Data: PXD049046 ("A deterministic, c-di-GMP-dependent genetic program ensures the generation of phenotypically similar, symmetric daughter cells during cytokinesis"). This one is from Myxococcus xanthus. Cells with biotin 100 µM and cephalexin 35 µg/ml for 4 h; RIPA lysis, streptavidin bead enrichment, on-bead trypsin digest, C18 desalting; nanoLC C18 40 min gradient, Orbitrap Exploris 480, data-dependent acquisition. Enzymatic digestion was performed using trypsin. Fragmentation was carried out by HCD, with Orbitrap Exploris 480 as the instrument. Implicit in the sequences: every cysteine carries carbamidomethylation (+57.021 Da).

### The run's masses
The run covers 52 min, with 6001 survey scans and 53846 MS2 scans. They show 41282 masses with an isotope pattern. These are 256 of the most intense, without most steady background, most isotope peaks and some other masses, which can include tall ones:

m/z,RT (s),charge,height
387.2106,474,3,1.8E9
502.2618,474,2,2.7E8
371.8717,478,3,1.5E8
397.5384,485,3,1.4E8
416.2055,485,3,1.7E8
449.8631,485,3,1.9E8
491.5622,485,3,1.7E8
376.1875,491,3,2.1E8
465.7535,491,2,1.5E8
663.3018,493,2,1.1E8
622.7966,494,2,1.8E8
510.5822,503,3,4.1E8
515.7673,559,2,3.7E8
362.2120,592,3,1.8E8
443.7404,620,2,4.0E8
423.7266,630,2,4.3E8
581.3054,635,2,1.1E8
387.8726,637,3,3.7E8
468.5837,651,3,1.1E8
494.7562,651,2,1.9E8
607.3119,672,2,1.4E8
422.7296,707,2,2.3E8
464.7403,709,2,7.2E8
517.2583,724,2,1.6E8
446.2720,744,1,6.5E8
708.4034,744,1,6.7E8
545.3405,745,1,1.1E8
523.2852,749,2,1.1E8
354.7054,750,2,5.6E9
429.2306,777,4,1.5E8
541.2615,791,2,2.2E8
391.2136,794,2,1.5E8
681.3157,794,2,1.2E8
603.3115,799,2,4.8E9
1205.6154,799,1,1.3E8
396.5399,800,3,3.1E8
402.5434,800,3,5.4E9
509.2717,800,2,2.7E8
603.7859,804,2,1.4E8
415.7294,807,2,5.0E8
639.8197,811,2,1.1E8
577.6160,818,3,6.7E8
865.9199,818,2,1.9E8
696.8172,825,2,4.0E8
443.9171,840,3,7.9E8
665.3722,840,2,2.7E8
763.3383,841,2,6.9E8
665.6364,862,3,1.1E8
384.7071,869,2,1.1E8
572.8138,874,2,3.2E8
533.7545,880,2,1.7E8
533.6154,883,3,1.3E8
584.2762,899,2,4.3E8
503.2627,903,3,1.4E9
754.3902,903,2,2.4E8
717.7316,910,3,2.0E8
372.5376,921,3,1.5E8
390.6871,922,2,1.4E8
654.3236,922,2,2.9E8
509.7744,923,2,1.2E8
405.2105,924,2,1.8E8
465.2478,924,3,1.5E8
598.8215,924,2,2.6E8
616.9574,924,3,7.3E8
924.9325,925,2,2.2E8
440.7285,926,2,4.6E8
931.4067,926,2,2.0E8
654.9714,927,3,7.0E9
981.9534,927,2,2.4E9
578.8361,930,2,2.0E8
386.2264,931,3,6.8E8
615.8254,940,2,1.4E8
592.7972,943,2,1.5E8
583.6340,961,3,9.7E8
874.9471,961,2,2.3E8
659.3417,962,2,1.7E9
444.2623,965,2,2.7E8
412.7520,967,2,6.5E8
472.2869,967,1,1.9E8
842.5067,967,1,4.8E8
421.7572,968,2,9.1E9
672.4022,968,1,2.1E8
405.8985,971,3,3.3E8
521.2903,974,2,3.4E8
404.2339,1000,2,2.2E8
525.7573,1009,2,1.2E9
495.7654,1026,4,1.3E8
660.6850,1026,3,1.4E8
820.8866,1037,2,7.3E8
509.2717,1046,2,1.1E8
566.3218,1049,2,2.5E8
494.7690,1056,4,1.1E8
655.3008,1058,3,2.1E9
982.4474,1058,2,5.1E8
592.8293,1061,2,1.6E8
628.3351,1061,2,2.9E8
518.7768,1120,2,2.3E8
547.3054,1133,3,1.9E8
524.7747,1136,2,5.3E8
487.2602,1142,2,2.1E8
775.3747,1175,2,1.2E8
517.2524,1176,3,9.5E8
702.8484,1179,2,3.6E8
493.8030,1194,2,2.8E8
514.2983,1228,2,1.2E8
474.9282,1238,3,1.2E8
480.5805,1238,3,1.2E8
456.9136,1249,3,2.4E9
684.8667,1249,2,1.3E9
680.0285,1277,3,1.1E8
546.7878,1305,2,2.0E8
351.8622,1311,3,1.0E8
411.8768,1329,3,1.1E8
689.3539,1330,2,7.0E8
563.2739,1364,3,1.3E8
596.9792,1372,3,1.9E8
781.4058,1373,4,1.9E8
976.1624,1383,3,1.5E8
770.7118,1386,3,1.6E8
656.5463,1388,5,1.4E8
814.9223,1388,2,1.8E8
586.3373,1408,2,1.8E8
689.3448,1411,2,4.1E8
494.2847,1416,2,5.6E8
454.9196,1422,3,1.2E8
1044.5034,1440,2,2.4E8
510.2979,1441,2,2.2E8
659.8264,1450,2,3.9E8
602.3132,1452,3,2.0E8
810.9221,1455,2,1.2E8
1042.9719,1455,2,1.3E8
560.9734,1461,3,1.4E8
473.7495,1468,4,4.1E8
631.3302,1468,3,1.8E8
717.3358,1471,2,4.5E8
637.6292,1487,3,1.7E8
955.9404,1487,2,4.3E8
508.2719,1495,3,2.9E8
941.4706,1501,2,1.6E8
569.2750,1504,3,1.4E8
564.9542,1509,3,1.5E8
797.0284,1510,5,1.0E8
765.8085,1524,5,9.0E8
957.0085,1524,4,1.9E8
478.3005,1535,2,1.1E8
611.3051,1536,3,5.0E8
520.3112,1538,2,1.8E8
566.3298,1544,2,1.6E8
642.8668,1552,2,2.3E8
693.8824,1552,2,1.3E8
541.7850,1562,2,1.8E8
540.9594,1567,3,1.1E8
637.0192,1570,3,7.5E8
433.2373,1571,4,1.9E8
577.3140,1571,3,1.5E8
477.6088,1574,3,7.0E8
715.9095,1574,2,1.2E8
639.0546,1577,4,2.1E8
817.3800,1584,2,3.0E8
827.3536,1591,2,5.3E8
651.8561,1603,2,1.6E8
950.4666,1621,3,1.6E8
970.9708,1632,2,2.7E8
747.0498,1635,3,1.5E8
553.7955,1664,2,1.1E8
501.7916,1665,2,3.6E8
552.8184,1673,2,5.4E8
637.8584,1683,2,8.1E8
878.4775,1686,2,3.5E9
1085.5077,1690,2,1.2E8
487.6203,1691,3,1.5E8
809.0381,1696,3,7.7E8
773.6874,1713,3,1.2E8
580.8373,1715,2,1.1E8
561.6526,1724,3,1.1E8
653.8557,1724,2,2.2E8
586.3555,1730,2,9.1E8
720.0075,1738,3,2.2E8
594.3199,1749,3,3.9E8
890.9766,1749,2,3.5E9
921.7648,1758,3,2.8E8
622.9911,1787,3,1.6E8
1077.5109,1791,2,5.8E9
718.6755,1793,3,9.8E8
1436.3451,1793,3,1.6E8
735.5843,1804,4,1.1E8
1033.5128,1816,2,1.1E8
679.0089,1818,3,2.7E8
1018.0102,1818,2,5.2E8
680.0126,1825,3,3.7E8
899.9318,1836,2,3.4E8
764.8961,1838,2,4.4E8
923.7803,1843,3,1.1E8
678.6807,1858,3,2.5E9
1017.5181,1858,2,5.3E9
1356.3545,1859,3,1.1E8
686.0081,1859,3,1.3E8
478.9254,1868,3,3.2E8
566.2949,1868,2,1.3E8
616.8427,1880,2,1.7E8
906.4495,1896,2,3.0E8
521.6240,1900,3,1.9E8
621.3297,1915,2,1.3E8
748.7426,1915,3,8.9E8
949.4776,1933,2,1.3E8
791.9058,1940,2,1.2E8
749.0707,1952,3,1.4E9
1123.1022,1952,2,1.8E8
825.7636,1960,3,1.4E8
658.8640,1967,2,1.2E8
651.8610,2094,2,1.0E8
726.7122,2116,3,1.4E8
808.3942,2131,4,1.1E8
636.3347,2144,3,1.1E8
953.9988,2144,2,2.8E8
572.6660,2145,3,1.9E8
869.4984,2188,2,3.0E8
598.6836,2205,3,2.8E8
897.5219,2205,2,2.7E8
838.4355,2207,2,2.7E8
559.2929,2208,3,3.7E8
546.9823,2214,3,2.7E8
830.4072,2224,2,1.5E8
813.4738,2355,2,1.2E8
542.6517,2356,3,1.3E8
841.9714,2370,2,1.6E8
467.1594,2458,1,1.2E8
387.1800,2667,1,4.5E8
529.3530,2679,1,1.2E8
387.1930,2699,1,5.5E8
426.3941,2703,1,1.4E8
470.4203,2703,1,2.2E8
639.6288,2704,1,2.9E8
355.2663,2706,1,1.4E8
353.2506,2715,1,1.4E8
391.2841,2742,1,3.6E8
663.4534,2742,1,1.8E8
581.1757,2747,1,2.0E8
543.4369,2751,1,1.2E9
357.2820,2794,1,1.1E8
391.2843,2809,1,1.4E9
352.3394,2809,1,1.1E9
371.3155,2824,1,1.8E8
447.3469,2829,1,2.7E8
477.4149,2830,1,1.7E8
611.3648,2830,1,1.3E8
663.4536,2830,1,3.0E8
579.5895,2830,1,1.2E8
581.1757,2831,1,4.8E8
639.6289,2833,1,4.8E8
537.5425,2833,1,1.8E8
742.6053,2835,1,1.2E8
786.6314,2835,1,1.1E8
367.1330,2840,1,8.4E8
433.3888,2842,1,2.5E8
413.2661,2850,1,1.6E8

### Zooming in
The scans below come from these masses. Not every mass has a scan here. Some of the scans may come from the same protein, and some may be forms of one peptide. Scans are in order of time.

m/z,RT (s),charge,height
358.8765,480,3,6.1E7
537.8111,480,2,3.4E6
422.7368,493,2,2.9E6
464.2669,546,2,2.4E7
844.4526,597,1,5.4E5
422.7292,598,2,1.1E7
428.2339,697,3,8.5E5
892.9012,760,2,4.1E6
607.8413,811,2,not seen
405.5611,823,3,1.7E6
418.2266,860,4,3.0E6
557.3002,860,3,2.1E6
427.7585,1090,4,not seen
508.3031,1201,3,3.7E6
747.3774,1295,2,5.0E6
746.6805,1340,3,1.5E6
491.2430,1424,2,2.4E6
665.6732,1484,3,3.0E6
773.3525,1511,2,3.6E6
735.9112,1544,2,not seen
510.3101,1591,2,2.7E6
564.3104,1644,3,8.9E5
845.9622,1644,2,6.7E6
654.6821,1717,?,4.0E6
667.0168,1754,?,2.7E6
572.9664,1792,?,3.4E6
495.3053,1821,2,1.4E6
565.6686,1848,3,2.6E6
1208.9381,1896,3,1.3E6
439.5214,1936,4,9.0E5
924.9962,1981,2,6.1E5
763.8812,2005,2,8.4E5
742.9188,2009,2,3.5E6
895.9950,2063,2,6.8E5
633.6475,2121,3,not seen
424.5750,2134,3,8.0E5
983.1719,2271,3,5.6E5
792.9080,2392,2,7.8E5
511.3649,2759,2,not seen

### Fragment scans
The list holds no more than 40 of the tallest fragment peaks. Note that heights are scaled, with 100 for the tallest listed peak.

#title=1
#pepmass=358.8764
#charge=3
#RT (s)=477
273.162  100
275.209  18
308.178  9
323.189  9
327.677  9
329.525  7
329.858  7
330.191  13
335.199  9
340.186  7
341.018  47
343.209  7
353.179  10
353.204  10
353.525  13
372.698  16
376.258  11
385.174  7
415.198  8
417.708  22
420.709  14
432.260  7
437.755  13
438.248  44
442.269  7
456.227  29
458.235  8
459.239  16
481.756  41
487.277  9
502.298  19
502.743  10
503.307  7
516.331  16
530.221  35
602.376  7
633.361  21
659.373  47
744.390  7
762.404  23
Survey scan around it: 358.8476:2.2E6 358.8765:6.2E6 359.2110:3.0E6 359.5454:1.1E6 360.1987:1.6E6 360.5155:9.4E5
What each peak is: y2 (275.209) | y3 (376.258) | y5 (633.361) | y6 (762.404) | y7²⁺ (438.248) | y8²⁺ (502.298) | y8³⁺ (335.199) | b4 (442.269) | y5-H2O²⁺ (308.178) | y6-H2O (744.390) | y6-H2O²⁺ (372.698) | precursor-NH3³⁺ (353.204)
Candidate peptides:
- AKLEEQTKK (99%)
Source protein: Protein translocase subunit SecA (secA, Q1D1H8)

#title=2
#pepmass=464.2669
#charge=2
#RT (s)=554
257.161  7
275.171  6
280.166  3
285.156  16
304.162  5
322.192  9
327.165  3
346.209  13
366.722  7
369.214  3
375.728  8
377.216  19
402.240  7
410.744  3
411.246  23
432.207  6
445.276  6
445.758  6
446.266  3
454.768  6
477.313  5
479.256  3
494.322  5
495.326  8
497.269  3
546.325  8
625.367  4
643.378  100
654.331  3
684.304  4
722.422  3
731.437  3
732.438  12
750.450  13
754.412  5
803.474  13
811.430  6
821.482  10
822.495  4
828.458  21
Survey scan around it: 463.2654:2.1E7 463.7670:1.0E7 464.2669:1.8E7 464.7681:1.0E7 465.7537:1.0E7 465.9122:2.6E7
What each peak is: y3 (275.171) | y4 (346.209) | y5 (445.276) | y6 (546.325) | y7 (643.378) | y7²⁺ (322.192) | y9 (828.458) | b3 (285.156) | y7-H2O (625.367) | y8-NH3 (754.412) | y8-H2O²⁺ (377.216) | y9-NH3 (811.430) | a3 (257.161) | int(QPT) (327.165) | int(PTVA) (369.214) | int(PTVAGA) (497.269)
Candidate peptides:
- VGQPTVAGAK (99%)
Source protein: Large ribosomal subunit protein bL21 (rplU, Q1DC97)

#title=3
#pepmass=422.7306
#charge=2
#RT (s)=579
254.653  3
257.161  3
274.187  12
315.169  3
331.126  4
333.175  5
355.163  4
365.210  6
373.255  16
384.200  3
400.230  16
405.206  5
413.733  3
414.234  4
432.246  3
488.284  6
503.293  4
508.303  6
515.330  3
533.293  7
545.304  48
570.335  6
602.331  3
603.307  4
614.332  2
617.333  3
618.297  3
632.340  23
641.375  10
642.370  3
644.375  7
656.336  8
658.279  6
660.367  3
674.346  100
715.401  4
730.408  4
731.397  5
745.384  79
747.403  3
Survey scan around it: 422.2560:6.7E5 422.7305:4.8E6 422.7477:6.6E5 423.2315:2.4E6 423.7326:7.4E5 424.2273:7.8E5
What each peak is: y2 (274.187) | y3 (373.255) | y4 (488.284) | y5 (545.304) | y6 (674.346) | y7 (745.384) | y2-NH3 (257.161) | y6-H2O (656.336)
Candidate peptides:
- VAEGDVVR (99%)
Source protein: Large ribosomal subunit protein bL21 (rplU, Q1DC97)

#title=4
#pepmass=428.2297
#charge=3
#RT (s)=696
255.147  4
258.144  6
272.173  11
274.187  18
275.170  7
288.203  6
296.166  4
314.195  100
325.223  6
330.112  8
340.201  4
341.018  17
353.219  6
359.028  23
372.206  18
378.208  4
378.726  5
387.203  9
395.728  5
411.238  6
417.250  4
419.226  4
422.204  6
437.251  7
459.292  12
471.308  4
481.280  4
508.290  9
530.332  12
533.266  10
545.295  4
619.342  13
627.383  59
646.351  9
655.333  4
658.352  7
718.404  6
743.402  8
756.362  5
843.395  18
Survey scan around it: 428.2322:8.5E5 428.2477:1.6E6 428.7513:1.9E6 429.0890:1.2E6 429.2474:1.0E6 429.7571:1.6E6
What each peak is: y3 (275.170) | y8 (756.362) | y9 (843.395) | y9²⁺ (422.204) | y3-NH3 (258.144)
Candidate peptides:
- IINVSSDAHAAGK (90%)
Source protein: Short-chain dehydrogenase (BHS09_04425, A0AAE6FWJ3)

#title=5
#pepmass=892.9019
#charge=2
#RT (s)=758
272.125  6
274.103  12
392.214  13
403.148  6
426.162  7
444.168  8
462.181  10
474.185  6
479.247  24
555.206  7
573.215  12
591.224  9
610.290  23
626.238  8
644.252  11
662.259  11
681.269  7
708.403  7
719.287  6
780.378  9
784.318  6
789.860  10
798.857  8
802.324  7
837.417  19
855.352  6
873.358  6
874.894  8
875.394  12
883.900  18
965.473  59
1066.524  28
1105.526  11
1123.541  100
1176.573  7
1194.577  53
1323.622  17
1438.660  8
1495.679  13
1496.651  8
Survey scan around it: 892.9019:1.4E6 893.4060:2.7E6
What each peak is: y4 (392.214) | y5 (479.247) | y6 (610.290) | y8 (780.378) | y9 (837.417) | y11 (965.473) | y12 (1066.524) | y13 (1123.541) | y14 (1194.577) | y15 (1323.622) | y16 (1438.660) | y17 (1495.679) | y18²⁺ (798.857) | b5 (462.181) | b6 (591.224) | b7 (662.259) | b8 (719.287) | y13-H2O (1105.526) | y14-H2O (1176.573) | y18-H2O²⁺ (789.860) | b3-H2O (272.125) | b5-H2O (444.168) | b6-H2O (573.215) | b7-H2O (644.252) | b9-H2O (802.324) | b10-H2O (873.358) | precursor-H2O²⁺ (883.900) | int(TGD) (274.103) | int(TGDE) (403.148)
Candidate peptides:
- TSTGDEAGTAGGGIMSGSTK (99%)
Source protein: Uncharacterized protein (MXAN_2100, Q1DAJ5)

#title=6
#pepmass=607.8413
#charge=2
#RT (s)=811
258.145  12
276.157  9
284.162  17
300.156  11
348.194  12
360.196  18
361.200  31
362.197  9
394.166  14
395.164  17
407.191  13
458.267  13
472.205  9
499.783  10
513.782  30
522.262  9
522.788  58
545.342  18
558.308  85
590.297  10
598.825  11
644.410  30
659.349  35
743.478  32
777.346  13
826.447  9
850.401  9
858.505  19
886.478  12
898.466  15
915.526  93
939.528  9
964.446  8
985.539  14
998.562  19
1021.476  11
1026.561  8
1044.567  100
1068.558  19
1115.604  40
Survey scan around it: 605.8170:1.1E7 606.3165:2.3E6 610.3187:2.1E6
Relative to scan 3, this peptide measures about 370.22 Da heavier. Moved by the same mass: that scan's y2 to 644.410 (y5 here), y3 to 743.478 (y6 here), y4 to 858.505 (y7 here), y5 to 915.526 (y8 here), y6 to 1044.567 (y9 here).
What each peak is: y2 (276.157) | y4 (545.342) | y5 (644.410) | y6 (743.478) | y7 (858.505) | y8 (915.526) | y8²⁺ (458.267) | y9 (1044.567) | y9²⁺ (522.788) | y10 (1115.604) | y10²⁺ (558.308) | b3 (300.156) | b5 (472.205) | b8 (826.447) | b9 (939.528) | y2-H2O (258.145) | y9-H2O (1026.561) | y9-H2O²⁺ (513.782)
Candidate peptides:
- VAEGDVVRIEK (99%)
Source protein: Large ribosomal subunit protein bL21 (rplU, Q1DC97)

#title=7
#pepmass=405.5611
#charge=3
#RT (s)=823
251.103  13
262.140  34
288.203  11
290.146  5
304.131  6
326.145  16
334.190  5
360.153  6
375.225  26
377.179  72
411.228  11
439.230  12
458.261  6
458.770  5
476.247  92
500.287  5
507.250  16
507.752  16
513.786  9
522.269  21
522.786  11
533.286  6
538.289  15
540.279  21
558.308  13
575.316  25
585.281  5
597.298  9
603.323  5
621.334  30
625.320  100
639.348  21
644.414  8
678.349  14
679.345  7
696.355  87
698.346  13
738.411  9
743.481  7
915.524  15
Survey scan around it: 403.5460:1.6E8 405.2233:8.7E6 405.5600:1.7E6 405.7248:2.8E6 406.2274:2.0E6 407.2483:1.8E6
What each peak is: y2 (290.146) | y3 (377.179) | y4 (476.247) | y5 (575.316) | b3 (326.145) | b4 (439.230) | b5 (540.279) | b6 (639.348) | b7 (738.411) | y3-NH3 (360.153) | b5-H2O (522.269) | b6-H2O (621.334)
Candidate peptides:
- TSHITVVVSDR with an M+1 precursor (90%)

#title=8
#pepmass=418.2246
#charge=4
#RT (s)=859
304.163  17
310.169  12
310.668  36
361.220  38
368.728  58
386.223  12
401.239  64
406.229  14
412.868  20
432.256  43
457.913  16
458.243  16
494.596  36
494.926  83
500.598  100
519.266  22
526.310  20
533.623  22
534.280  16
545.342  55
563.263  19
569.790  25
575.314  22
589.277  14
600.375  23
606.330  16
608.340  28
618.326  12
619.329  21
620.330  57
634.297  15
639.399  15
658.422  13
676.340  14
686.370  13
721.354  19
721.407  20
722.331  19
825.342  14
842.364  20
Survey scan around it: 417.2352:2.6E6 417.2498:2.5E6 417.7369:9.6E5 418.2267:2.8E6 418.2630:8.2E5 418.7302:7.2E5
What each peak is: y2 (304.163) | y3 (432.256) | y4 (545.342) | y5 (658.422) | y11²⁺ (686.370) | y11³⁺ (457.913) | y12³⁺ (500.598) | y13³⁺ (533.623) | y11³⁺ M+1 (458.243)
Candidate peptides:
- AVQERPDSELLKER (90%)
Source protein: Tetratricopeptide repeat protein (HNV28_24160, Q9S480)

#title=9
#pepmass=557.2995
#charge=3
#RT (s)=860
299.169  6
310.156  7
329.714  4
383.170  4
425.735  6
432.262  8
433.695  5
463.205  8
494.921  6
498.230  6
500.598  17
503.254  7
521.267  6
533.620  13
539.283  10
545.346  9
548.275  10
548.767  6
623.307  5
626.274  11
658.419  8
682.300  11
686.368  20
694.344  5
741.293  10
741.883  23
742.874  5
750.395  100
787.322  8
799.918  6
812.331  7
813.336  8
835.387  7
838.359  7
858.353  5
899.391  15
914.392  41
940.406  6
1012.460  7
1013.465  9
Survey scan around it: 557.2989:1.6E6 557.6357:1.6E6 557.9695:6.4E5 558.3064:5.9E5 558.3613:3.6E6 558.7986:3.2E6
Same neutral mass as scan 8, at another charge and at about the same time. Shared peaks include scan 8's y3, y4, y5, y11²⁺, y12³⁺ and y13³⁺.
What each peak is: y3 (432.262) | y4 (545.346) | y5 (658.419) | y5²⁺ (329.714) | y11²⁺ (686.368) | y12²⁺ (750.395) | y12³⁺ (500.598) | y13²⁺ (799.918) | y13³⁺ (533.620) | b3 (299.169) | b9 (1012.460) | y12-NH3²⁺ (741.883) | b8-NH3²⁺ (433.695) | b9-NH3²⁺ (498.230)
Candidate peptides:
- AVQERPDSELLKER (90%)
Source protein: Tetratricopeptide repeat protein (HNV28_24160, Q9S480)

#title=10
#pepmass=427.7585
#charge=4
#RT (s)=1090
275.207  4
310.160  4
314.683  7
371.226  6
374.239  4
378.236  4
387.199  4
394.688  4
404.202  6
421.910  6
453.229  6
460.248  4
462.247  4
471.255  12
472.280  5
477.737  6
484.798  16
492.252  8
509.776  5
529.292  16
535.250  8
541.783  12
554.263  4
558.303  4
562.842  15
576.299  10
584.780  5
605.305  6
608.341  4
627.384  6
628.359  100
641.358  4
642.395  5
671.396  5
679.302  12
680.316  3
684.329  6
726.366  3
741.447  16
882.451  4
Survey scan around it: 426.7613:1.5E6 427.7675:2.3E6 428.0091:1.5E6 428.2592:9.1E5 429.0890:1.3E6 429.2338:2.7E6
What each peak is: y2 (275.207) | y9²⁺ (484.798) | y11²⁺ (562.842) | b5 (471.255) | b7 (641.358)
Candidate peptides:
- GKDVAIGVSGHSVIIKK (90%)
Source protein: Pilus assembly protein PilM (BHS09_28900, A0AAE6G4R3)

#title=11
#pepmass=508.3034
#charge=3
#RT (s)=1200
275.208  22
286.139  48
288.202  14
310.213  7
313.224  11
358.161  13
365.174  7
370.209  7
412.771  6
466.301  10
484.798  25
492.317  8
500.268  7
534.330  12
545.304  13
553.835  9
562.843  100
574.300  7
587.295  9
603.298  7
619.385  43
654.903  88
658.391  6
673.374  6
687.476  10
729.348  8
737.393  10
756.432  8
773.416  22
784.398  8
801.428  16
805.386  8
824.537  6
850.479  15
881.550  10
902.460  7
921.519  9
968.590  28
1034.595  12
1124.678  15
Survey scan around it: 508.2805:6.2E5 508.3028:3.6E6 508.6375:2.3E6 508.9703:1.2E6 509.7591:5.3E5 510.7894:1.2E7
Compared with scan 10, this peptide measures about 185.12 Da lighter. Shared peaks include that scan's y2, y9²⁺ and y11²⁺. Shifted by that mass: scan 10's b5 to 286.139 (b3 here).
What each peak is: y2 (275.208) | y6 (687.476) | y7 (824.537) | y7²⁺ (412.771) | y8 (881.550) | y9 (968.590) | y9²⁺ (484.798) | y10²⁺ (534.330) | y11 (1124.678) | y11²⁺ (562.843) | y12²⁺ (619.385) | y13²⁺ (654.903) | b3 (286.139) | y11-H2O²⁺ (553.835)
Candidate peptides:
- DVAIGVSGHSVIIKK (99%)
Source protein: Pilus assembly protein PilM (BHS09_28900, A0AAE6G4R3)

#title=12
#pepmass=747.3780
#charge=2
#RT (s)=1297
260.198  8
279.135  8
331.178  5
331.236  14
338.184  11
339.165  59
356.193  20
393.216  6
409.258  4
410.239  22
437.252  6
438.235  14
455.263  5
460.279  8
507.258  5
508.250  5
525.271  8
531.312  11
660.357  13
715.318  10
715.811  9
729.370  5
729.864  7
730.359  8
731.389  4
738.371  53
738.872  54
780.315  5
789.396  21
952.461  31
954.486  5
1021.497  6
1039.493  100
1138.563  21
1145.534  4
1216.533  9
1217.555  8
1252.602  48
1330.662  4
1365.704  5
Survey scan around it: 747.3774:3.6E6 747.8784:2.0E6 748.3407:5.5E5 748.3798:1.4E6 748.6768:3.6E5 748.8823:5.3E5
What each peak is: y2 (260.198) | y3 (331.236) | y4 (460.279) | y5 (531.312) | y6 (660.357) | y7 (789.396) | y8 (952.461) | y9 (1039.493) | y10 (1138.563) | y11 (1252.602) | y12 (1365.704) | b3 (356.193) | b4 (455.263) | y9-H2O (1021.497) | b3-H2O (338.184) | b3-NH3 (339.165) | b4-H2O (437.252) | b4-NH3 (438.235) | b5-NH3 (525.271) | b11-H2O (1216.533) | b11-NH3 (1217.555) | precursor-H2O²⁺ (738.371) | precursor-NH3²⁺ (738.872)
Candidate peptides:
- QLNVSYEEAEALK (99%)
Source protein: Pilus assembly protein PilM (BHS09_28900, A0AAE6G4R3)

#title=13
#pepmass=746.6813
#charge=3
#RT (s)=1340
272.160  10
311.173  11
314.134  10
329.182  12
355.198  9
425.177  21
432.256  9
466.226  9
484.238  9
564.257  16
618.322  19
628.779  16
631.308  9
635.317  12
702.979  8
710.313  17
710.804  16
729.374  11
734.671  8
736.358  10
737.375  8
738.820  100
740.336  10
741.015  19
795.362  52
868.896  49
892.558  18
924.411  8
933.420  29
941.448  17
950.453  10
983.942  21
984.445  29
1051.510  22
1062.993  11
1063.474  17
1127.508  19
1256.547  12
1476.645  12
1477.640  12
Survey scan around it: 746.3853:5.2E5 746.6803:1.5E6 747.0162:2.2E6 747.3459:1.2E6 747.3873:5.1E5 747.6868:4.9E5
What each peak is: y4 (432.256) | y6 (618.322) | y9 (941.448) | y11 (1127.508) | y11²⁺ (564.257) | y12 (1256.547) | y12²⁺ (628.779) | y13²⁺ (710.313) | y14 (1476.645) | y14²⁺ (738.820) | y15²⁺ (795.362) | y16²⁺ (868.896) | y17²⁺ (933.420) | y18²⁺ (983.942) | b3 (272.160) | y9-NH3 (924.411) | b4-H2O (355.198) | b5-H2O (484.238) | b6-H2O (631.308) | precursor-NH3³⁺ (741.015) | y18²⁺ M+1 (984.445) | y14 M+1 (1477.640)
Candidate peptides:
- LGTTEFLGYEGEGHEGEGSIR (99%)
Source protein: Alanine--tRNA ligase (alaS, Q1D084)

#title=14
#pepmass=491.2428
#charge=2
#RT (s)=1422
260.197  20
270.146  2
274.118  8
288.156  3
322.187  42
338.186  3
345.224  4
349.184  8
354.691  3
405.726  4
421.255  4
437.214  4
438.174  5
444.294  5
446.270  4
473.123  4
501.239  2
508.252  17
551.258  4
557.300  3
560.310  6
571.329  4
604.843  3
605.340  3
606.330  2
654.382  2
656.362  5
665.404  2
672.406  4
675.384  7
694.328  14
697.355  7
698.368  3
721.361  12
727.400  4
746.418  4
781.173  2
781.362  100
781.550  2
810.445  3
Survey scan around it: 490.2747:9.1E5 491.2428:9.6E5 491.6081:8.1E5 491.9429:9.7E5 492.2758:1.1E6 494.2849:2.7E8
What each peak is: y2 (322.187) | y3 (437.214) | y4 (508.252) | y5 (694.328) | y6 (781.362) | b3 (288.156) | b3-H2O (270.146) | int(SW) (274.118)
Candidate peptides:
- TVSWADFR (99%)
Source protein: Protein translocase subunit SecA (secA, Q1D1H8)

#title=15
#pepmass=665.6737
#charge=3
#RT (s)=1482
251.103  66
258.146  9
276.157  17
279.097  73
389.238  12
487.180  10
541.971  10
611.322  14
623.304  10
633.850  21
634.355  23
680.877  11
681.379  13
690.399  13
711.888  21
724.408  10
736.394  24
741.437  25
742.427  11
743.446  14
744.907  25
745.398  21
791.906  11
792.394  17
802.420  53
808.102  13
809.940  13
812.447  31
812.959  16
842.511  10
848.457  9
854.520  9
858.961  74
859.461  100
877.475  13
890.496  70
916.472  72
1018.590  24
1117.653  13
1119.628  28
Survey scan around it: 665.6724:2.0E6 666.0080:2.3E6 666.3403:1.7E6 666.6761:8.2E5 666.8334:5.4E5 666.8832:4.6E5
What each peak is: y2 (276.157) | y3 (389.238) | y7 (890.496) | y8 (1018.590) | y9 (1117.653) | y11²⁺ (680.877) | y12²⁺ (744.907) | y13²⁺ (802.420) | y14²⁺ (858.961) | y15²⁺ (916.472) | y15³⁺ (611.322) | b2 (279.097) | y2-H2O (258.146) | y12-NH3²⁺ (736.394) | a2 (251.103) | int(DQNE) (487.180) | y11²⁺ M+1 (681.379) | y14²⁺ M+1 (859.461)
Candidate peptides:
- YDLDQNEVKPYLQLEK (99%)
Source protein: M3 family metallopeptidase (HNV28_08790, A0A7Y4IFP8)

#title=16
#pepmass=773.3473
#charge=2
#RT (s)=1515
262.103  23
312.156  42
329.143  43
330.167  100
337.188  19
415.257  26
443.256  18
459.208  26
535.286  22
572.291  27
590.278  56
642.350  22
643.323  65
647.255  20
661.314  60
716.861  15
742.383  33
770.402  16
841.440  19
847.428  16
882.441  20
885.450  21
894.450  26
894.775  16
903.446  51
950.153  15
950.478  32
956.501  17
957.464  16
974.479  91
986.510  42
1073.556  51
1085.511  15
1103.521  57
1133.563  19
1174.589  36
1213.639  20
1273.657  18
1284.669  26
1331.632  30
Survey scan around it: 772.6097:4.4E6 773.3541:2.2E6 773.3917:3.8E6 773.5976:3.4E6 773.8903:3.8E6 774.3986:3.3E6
What each peak is: y7 (647.255) | y13 (1331.632) | b3 (329.143)
Candidate peptides:
- DVNIDTQILDGGGND (30%)
Source protein: Pilus assembly protein PilM (BHS09_28900, A0AAE6G4R3), if the peptide is right

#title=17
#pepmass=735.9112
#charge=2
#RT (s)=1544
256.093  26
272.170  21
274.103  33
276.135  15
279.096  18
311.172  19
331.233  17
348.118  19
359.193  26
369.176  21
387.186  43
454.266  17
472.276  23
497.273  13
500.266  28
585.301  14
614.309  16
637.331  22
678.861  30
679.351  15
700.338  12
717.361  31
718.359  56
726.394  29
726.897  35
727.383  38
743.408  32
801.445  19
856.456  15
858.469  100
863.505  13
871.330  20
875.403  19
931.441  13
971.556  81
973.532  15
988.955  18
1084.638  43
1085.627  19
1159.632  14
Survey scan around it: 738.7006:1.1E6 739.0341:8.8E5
What each peak is: y3 (331.233) | y8 (801.445) | y9 (858.469) | y10 (971.556) | y11 (1084.638) | b3 (274.103) | b4 (387.186) | b5 (500.266) | b3-H2O (256.093) | b4-H2O (369.176) | a4 (359.193) | a5 (472.276) | precursor-H2O²⁺ (726.897)
Candidate peptides:
- GTDILLGGNAEVLAK (90%)
Source protein: Protein translocase subunit SecA (secA, Q1D1H8)

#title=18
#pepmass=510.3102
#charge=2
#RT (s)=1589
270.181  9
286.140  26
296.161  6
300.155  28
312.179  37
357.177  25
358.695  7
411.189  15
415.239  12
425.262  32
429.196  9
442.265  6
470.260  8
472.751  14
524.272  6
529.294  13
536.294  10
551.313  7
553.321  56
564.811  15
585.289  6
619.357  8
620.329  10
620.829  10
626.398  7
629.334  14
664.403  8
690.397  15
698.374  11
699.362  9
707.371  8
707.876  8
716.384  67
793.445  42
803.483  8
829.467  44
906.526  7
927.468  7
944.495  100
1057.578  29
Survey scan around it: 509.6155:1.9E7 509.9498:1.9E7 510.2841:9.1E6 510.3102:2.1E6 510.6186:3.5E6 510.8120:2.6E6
What each peak is: y5 (551.313) | y6 (664.403) | y7 (793.445) | y8 (906.526)
Candidate peptides:
- LIELYGLAK (90%)
Source protein: Tetratricopeptide repeat protein (HNV28_24160, Q9S480)
Probably co-isolated: LGVEAIDLYQIHR [z=3] - b3 (270.181) | y2 (312.179) | y3 (425.262) | b5 (470.260) | y4 (553.321) | b7 (698.374) | y5 (716.384) | y6 (829.467) | y7 (944.495) | y8 (1057.578)

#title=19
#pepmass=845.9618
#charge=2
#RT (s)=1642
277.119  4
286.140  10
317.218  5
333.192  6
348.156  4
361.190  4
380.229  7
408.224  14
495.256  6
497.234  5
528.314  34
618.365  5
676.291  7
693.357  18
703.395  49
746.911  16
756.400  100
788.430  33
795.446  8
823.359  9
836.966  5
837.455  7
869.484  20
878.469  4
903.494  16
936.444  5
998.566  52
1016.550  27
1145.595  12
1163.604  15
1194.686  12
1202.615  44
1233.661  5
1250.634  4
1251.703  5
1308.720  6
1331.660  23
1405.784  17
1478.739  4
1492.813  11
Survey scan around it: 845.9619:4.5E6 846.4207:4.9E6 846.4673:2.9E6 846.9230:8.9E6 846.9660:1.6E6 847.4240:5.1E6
What each peak is: y3 (317.218) | y5 (528.314) | y7 (788.430) | y9 (998.566) | y11 (1194.686) | y12 (1251.703) | y13 (1308.720) | y14 (1405.784) | y14²⁺ (703.395) | y15 (1492.813) | y15²⁺ (746.911) | b3 (286.140) | b6 (497.234) | b8 (693.357) | b10 (903.494) | b12 (1163.604) | b12-H2O (1145.595) | precursor-NH3²⁺ (837.455) | int(PGGPV) (408.224)
Candidate peptides:
- TPSPGGPVPLPYPNLGK (99%)
Source protein: Uncharacterized protein (MXAN_2100, Q1DAJ5)
Probably co-isolated: AAAFEGEFIPAANIDR [z=2] - b4 (361.190) | b7 (676.291) | y7 (756.400) | b8 (823.359) | y8 (869.484) | b9 (936.444) | y9 (1016.550) | y11 (1202.615) | y12 (1331.660)

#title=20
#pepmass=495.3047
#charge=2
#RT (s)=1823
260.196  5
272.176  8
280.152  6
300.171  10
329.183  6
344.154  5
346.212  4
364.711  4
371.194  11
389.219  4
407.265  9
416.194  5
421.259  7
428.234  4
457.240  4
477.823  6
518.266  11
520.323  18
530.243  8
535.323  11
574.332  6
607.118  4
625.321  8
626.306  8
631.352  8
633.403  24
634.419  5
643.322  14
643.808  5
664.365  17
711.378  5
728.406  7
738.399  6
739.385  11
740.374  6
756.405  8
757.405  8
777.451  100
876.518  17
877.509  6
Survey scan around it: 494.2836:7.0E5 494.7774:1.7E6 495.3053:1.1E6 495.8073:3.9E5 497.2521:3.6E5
What each peak is: y2 (260.196) | y3 (407.265) | y4 (535.323) | y5 (664.365) | y6 (777.451) | y7 (876.518) | int(LEQ) (371.194) | int(QFL) (389.219)
Candidate peptides:
- LVLEQFLK (99%)
Source protein: acyl-CoA oxidase (MXAN_6432, Q1CYG7)

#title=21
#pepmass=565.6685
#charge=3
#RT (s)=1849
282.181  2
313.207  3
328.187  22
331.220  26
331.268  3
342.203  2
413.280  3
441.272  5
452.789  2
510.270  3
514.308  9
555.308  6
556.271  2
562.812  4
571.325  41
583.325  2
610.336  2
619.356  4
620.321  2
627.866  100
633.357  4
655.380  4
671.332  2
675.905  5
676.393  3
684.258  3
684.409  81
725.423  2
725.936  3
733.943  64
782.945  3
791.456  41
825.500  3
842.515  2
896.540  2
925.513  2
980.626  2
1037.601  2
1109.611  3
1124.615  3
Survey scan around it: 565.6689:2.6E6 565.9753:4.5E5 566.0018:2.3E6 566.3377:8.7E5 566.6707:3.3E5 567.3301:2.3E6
What each peak is: y2 (331.220) | y7 (842.515) | y9²⁺ (514.308) | y10²⁺ (571.325) | y11²⁺ (627.866) | y12²⁺ (684.409) | y13²⁺ (733.943) | y14²⁺ (791.456) | b3 (328.187) | b4 (441.272) | y2-H2O (313.207) | y7-NH3 (825.500) | y10-NH3 (1124.615) | y10-NH3²⁺ (562.812) | y11-NH3²⁺ (619.356) | y13-NH3²⁺ (725.423) | y14-NH3²⁺ (782.945) | int(IID) (342.203)
Candidate peptides:
- LDVLLNNAGLIIDRR (99%)
Source protein: Short-chain dehydrogenase (BHS09_04425, A0AAE6FWJ3)

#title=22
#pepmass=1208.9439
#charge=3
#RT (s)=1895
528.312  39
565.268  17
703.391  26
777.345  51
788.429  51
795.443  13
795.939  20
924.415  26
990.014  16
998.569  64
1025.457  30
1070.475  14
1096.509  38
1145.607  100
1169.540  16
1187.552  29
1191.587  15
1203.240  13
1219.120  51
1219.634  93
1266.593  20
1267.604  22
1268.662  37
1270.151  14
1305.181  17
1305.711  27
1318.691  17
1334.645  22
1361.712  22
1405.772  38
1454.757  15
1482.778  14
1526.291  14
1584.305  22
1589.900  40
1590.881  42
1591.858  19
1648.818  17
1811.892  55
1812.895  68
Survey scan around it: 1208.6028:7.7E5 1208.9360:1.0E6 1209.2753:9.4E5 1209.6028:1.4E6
What each peak is: y5 (528.312) | y7 (788.429) | y9 (998.569) | y14 (1405.772) | y14²⁺ (703.391) | y16 (1589.900) | y16²⁺ (795.443) | y19²⁺ (990.014) | y22²⁺ (1145.607) | y23²⁺ (1219.120) | y24²⁺ (1268.662) | y26²⁺ (1361.712) | y29²⁺ (1482.778) | y30²⁺ (1526.291) | b13 (1187.552) | b14 (1334.645) | b12-H2O (1070.475) | b13-H2O (1169.540) | y16²⁺ M+1 (795.939)
Candidate peptides:
- GISAEDSGGQSVVFPDVCKTPSPGGPVPLPYPNLGK with an M+1 precursor (90%)
Source protein: Uncharacterized protein (MXAN_2100, Q1DAJ5)

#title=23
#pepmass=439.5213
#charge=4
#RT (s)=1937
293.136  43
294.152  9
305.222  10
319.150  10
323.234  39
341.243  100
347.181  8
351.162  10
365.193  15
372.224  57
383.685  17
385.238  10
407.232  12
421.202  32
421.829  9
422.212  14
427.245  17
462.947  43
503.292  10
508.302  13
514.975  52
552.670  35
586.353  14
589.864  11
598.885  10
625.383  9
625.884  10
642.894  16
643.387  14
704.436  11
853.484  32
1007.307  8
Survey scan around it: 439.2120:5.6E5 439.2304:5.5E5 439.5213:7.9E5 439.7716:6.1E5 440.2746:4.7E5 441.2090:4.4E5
What each peak is: y4 (372.224) | y8 (853.484) | y8²⁺ (427.245) | y11²⁺ (589.864) | y12²⁺ (625.383) | y13³⁺ (462.947) | y15³⁺ (514.975) | y16³⁺ (552.670) | int(GVHA) (365.193) | y12²⁺ M+1 (625.884)
Candidate peptides:
- VLGVHALLVPLRDPAGK (90%)
Source protein: acyl-CoA oxidase (MXAN_6432, Q1CYG7)

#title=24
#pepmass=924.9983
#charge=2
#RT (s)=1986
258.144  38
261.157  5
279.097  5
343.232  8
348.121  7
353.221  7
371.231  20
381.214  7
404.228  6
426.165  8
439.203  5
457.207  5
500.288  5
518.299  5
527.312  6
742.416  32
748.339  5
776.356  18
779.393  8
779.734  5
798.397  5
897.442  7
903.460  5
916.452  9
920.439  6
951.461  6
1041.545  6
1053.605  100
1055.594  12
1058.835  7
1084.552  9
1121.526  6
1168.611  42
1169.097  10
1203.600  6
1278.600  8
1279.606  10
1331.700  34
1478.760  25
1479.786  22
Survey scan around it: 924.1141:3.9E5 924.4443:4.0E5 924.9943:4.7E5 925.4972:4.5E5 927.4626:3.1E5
What each peak is: y4 (404.228) | y8 (742.416) | y11 (1053.605) | y11²⁺ (527.312) | y12 (1168.611) | y13 (1331.700) | y14 (1478.760) | b3 (258.144) | b4 (371.231) | b5 (518.299) | b4-H2O (353.221) | b5-H2O (500.288) | a4 (343.232) | int(YD) (279.097) | int(FYD) (426.165)
Candidate peptides:
- SVALFYDPTLPLGASAAR (90%)
Source protein: ABC transporter permease (BHS09_27930, A0A4Y6BVB5)

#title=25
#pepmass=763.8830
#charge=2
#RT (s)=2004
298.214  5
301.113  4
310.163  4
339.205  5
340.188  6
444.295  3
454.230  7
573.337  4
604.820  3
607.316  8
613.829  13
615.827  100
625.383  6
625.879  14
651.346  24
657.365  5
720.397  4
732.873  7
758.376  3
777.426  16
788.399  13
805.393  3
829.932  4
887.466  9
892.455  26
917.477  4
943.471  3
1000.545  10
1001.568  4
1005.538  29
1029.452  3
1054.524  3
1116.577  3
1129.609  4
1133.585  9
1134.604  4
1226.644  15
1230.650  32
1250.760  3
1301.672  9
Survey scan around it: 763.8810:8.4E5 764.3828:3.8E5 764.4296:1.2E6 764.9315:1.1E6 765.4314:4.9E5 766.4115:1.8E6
What each peak is: y5 (657.365) | y6 (788.399) | y7 (887.466) | y8 (1000.545) | y9 (1129.609) | y10 (1226.644) | y10²⁺ (613.829) | b3 (301.113) | y10-H2O²⁺ (604.820)
Candidate peptides:
- DANPELVMAYLYK (99%)
Source protein: DNA topoisomerase (ATP-hydrolyzing) (BHS09_11930, A0AAE6FZ36)
Probably co-isolated: LLAPQLDGFEGVLR [z=2] - b3 (298.214) | y5 (573.337) | y6 (720.397) | y7 (777.426) | y8 (892.455) | y9 (1005.538) | y10 (1133.585) | y11 (1230.650)

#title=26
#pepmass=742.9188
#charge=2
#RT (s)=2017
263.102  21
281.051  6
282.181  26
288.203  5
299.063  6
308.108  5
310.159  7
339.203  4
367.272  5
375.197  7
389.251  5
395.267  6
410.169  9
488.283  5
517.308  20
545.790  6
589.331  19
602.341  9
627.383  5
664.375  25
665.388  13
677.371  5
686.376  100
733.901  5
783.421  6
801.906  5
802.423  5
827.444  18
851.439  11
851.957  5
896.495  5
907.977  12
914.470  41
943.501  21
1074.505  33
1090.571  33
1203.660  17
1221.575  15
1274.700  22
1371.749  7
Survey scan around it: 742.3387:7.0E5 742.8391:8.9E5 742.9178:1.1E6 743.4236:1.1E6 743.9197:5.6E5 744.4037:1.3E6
What each peak is: y3 (375.197) | y4 (488.283) | y5 (589.331) | y6 (943.501) | y7 (1090.571) | y7²⁺ (545.790) | y8 (1203.660) | y8²⁺ (602.341) | y9 (1274.700) | y10 (1371.749) | y10²⁺ (686.376) | b3 (282.181) | b4 (395.267) | b6 (896.495) | y10-H2O²⁺ (677.371) | a4 (367.272) | int(PALFK[+226.0776]) (783.421)
Candidate peptides:
- IPALFK[+226.0776]TIEAR (90%)
Source protein: Pilus assembly protein PilM (BHS09_28900, A0AAE6G4R3)

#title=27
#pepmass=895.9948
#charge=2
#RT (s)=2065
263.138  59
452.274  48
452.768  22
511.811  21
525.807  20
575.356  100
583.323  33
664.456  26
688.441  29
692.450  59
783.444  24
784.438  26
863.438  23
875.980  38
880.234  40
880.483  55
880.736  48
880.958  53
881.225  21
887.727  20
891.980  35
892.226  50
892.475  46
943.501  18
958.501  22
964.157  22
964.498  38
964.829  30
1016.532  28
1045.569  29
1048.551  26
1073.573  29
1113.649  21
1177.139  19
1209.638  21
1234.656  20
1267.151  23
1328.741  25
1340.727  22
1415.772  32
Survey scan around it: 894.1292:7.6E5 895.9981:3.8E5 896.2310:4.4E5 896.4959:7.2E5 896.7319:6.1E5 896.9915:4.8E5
What each peak is: y5 (575.356) | y6 (688.441) | y8 (1113.649) | y11 (1328.741) | y12 (1415.772) | b2 (263.138)
Candidate peptides:
- VYLSGGTAK[+226.0776]IPALFK (40%)
Source protein: Pilus assembly protein PilM (BHS09_28900, A0AAE6G4R3), if the peptide is right

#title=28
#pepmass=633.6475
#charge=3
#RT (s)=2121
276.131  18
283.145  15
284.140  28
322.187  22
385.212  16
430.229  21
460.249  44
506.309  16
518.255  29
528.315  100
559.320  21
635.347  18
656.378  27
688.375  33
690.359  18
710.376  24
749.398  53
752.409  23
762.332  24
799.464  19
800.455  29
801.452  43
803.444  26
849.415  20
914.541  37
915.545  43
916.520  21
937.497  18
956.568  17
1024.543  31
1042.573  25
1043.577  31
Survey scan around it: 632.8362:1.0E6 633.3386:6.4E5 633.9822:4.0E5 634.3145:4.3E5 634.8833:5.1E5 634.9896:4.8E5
What each peak is: y2 (322.187) | y4 (506.309) | y5 (635.347) | y6 (749.398) | b5 (518.255) | b7 (762.332) | y7-H2O²⁺ (430.229)
Candidate peptides:
- LAAFDDEIFQNEALFR (90%)
Source protein: M3 family metallopeptidase (HNV28_08790, A0A7Y4IFP8)

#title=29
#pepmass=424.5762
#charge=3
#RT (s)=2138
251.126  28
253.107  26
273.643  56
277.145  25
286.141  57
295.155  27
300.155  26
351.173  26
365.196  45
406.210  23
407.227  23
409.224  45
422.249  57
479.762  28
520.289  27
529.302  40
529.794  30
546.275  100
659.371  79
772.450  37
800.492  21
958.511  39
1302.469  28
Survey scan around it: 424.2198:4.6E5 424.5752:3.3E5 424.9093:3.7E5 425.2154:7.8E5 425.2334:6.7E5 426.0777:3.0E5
What each peak is: y3 (409.224) | y4 (546.275) | y4²⁺ (273.643) | y5 (659.371) | y6 (772.450) | y7²⁺ (422.249) | y8 (958.511) | y8²⁺ (479.762) | y9²⁺ (529.302) | y9-H2O²⁺ (520.289) | int(VDA) (286.141) | int(DAL) (300.155)
Candidate peptides:
- TLVDALIHSFR (99%)
Source protein: Cytochrome P450 family protein (MXAN_4919, Q1D2P8)

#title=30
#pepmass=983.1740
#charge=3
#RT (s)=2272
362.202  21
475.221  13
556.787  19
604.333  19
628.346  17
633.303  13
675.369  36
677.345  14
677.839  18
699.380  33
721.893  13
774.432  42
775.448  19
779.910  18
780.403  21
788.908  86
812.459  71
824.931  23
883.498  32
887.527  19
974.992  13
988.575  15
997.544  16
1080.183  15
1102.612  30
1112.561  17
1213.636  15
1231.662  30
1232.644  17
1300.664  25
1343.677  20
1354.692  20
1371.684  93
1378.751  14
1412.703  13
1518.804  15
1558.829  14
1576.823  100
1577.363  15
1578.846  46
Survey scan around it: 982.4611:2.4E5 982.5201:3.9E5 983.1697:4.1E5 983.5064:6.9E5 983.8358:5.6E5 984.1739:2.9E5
What each peak is: y4 (362.202) | y6 (604.333) | y7 (675.369) | y8 (774.432) | y9 (887.527) | y10 (988.575) | y11 (1102.612) | y12 (1231.662) | y15 (1576.823) | y15²⁺ (788.908) | b6 (628.346) | b7 (699.380) | b8 (812.459) | b9 (883.498) | b10 (997.544) | b11 (1112.561) | b11²⁺ (556.787) | b12 (1213.636) | b13 (1300.664) | b14 (1371.684) | y15-H2O (1558.829) | y15-H2O²⁺ (779.910) | y15-NH3²⁺ (780.403) | b14-H2O²⁺ (677.345) | b14-NH3²⁺ (677.839) | int(PTFE) (475.221)
Candidate peptides:
- TRGELAAIANDTSAPTFENTIVALESAGK (99%)
Source protein: M3 family metallopeptidase (HNV28_08790, A0A7Y4IFP8)

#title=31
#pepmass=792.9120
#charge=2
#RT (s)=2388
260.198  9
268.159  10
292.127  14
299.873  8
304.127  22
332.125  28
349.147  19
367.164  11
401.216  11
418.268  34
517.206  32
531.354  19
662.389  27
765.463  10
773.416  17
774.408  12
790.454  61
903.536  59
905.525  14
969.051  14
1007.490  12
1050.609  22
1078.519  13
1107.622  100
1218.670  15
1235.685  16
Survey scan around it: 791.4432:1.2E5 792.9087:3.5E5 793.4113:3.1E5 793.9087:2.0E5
What each peak is: y2 (260.198) | y4 (418.268) | y5 (531.354) | y6 (662.389) | y7 (790.454) | y8 (903.536) | y9 (1050.609) | y10 (1107.622) | y11 (1235.685) | y7-NH3 (773.416) | y11-NH3 (1218.670) | b3-H2O (332.125) | b5-H2O (517.206) | int(YQ) (292.127)
Candidate peptides:
- EGYQGFIQMLSAIK (90%)
Source protein: Protein translocase subunit SecA (secA, Q1D1H8)

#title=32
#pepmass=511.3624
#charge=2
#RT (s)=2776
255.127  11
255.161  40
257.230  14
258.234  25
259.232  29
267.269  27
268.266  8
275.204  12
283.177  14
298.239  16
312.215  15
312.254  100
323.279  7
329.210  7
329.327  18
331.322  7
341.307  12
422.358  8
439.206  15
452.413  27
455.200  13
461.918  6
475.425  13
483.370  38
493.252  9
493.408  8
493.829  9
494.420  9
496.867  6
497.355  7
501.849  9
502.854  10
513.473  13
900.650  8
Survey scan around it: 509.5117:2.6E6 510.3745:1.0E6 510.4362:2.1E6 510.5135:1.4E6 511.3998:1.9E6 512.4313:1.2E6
What each peak is: none
Candidate peptides: no peptide assigned

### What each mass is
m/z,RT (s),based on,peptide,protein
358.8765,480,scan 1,AKLEEQTKK,secA
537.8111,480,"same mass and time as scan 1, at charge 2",AKLEEQTKK,secA
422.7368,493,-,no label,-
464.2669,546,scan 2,VGQPTVAGAK,rplU
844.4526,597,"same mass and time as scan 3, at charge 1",VAEGDVVR,rplU
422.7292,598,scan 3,VAEGDVVR,rplU
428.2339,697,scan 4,IINVSSDAHAAGK,Short-chain dehydrogenase (A0AAE6FWJ3)
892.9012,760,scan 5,TSTGDEAGTAGGGIMSGSTK,Uncharacterized protein (Q1DAJ5)
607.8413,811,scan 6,VAEGDVVRIEK,rplU
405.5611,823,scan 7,TSHITVVVSDR with an M+1 precursor,-
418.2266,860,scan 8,AVQERPDSELLKER,Tetratricopeptide repeat protein (Q9S480)
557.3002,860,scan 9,AVQERPDSELLKER,Tetratricopeptide repeat protein (Q9S480)
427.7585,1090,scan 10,GKDVAIGVSGHSVIIKK,Pilus assembly protein PilM (A0AAE6G4R3)
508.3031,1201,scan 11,DVAIGVSGHSVIIKK,Pilus assembly protein PilM (A0AAE6G4R3)
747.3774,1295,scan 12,QLNVSYEEAEALK,Pilus assembly protein PilM (A0AAE6G4R3)
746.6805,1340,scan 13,LGTTEFLGYEGEGHEGEGSIR,alaS
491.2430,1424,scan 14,TVSWADFR,secA
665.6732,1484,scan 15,YDLDQNEVKPYLQLEK,M3 family metallopeptidase (A0A7Y4IFP8)
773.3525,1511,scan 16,DVNIDTQILDGGGND (only a guess),"Pilus assembly protein PilM (A0AAE6G4R3), if the peptide is right"
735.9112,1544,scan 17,GTDILLGGNAEVLAK,secA
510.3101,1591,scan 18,LIELYGLAK,Tetratricopeptide repeat protein (Q9S480)
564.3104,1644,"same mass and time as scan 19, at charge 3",TPSPGGPVPLPYPNLGK,Uncharacterized protein (Q1DAJ5)
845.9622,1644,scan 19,TPSPGGPVPLPYPNLGK,Uncharacterized protein (Q1DAJ5)
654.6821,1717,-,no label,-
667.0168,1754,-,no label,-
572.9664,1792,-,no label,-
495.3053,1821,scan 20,LVLEQFLK,acyl-CoA oxidase (Q1CYG7)
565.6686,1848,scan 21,LDVLLNNAGLIIDRR,Short-chain dehydrogenase (A0AAE6FWJ3)
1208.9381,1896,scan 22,GISAEDSGGQSVVFPDVCKTPSPGGPVPLPYPNLGK with an M+1 precursor,Uncharacterized protein (Q1DAJ5)
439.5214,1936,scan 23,VLGVHALLVPLRDPAGK,acyl-CoA oxidase (Q1CYG7)
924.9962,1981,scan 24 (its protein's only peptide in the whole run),SVALFYDPTLPLGASAAR,ABC transporter permease (A0A4Y6BVB5) (rests on one peptide)
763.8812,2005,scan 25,DANPELVMAYLYK,DNA topoisomerase (ATP-hydrolyzing) (A0AAE6FZ36)
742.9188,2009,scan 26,IPALFK[+226.0776]TIEAR,Pilus assembly protein PilM (A0AAE6G4R3)
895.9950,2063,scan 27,VYLSGGTAK[+226.0776]IPALFK (only a guess),"Pilus assembly protein PilM (A0AAE6G4R3), if the peptide is right"
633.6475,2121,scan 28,LAAFDDEIFQNEALFR,M3 family metallopeptidase (A0A7Y4IFP8)
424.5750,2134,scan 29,TLVDALIHSFR,Cytochrome P450 family protein (Q1D2P8)
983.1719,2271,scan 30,TRGELAAIANDTSAPTFENTIVALESAGK,M3 family metallopeptidase (A0A7Y4IFP8)
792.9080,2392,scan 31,EGYQGFIQMLSAIK,secA
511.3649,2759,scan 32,no label,-

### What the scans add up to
- Scans 1, 14, 17 and 31: 4 peptides of Protein translocase subunit SecA (secA, Q1D1H8). These scans cover residues 492-506, 546-554, 704-711 and 836-849 of its 940 residues.
- Scans 2, 3 and 6: 3 peptides of Large ribosomal subunit protein bL21 (rplU, Q1DC97). These scans cover residues 14-24 and 49-58 of its 102 residues.
- Scans 4 and 21: 2 peptides of Short-chain dehydrogenase (BHS09_04425, A0AAE6FWJ3). These scans cover residues 83-97 and 134-146 of its 280 residues.
- Scans 5, 19 and 22: 3 peptides of Uncharacterized protein (MXAN_2100, Q1DAJ5). These scans cover residues 12-47 and 74-93 of its 128 residues.
- Scans 8, 9 and 18: 2 peptides of Tetratricopeptide repeat protein (HNV28_24160, Q9S480). These scans cover residues 102-124 of its 160 residues.
- Scans 10, 11, 12 and 26: 4 peptides of Pilus assembly protein PilM (BHS09_28900, A0AAE6G4R3). These scans cover residues 74-90, 230-242 and 301-311 of its 360 residues. Scans 16 and 27 may belong here too.
- Scans 15, 28 and 30: 3 peptides of M3 family metallopeptidase (HNV28_08790, A0A7Y4IFP8). These scans cover residues 83-111, 143-158 and 393-408 of its 737 residues.
- Scans 20 and 23: 2 peptides of acyl-CoA oxidase (MXAN_6432, Q1CYG7). These scans cover residues 234-250 and 566-573 of its 660 residues.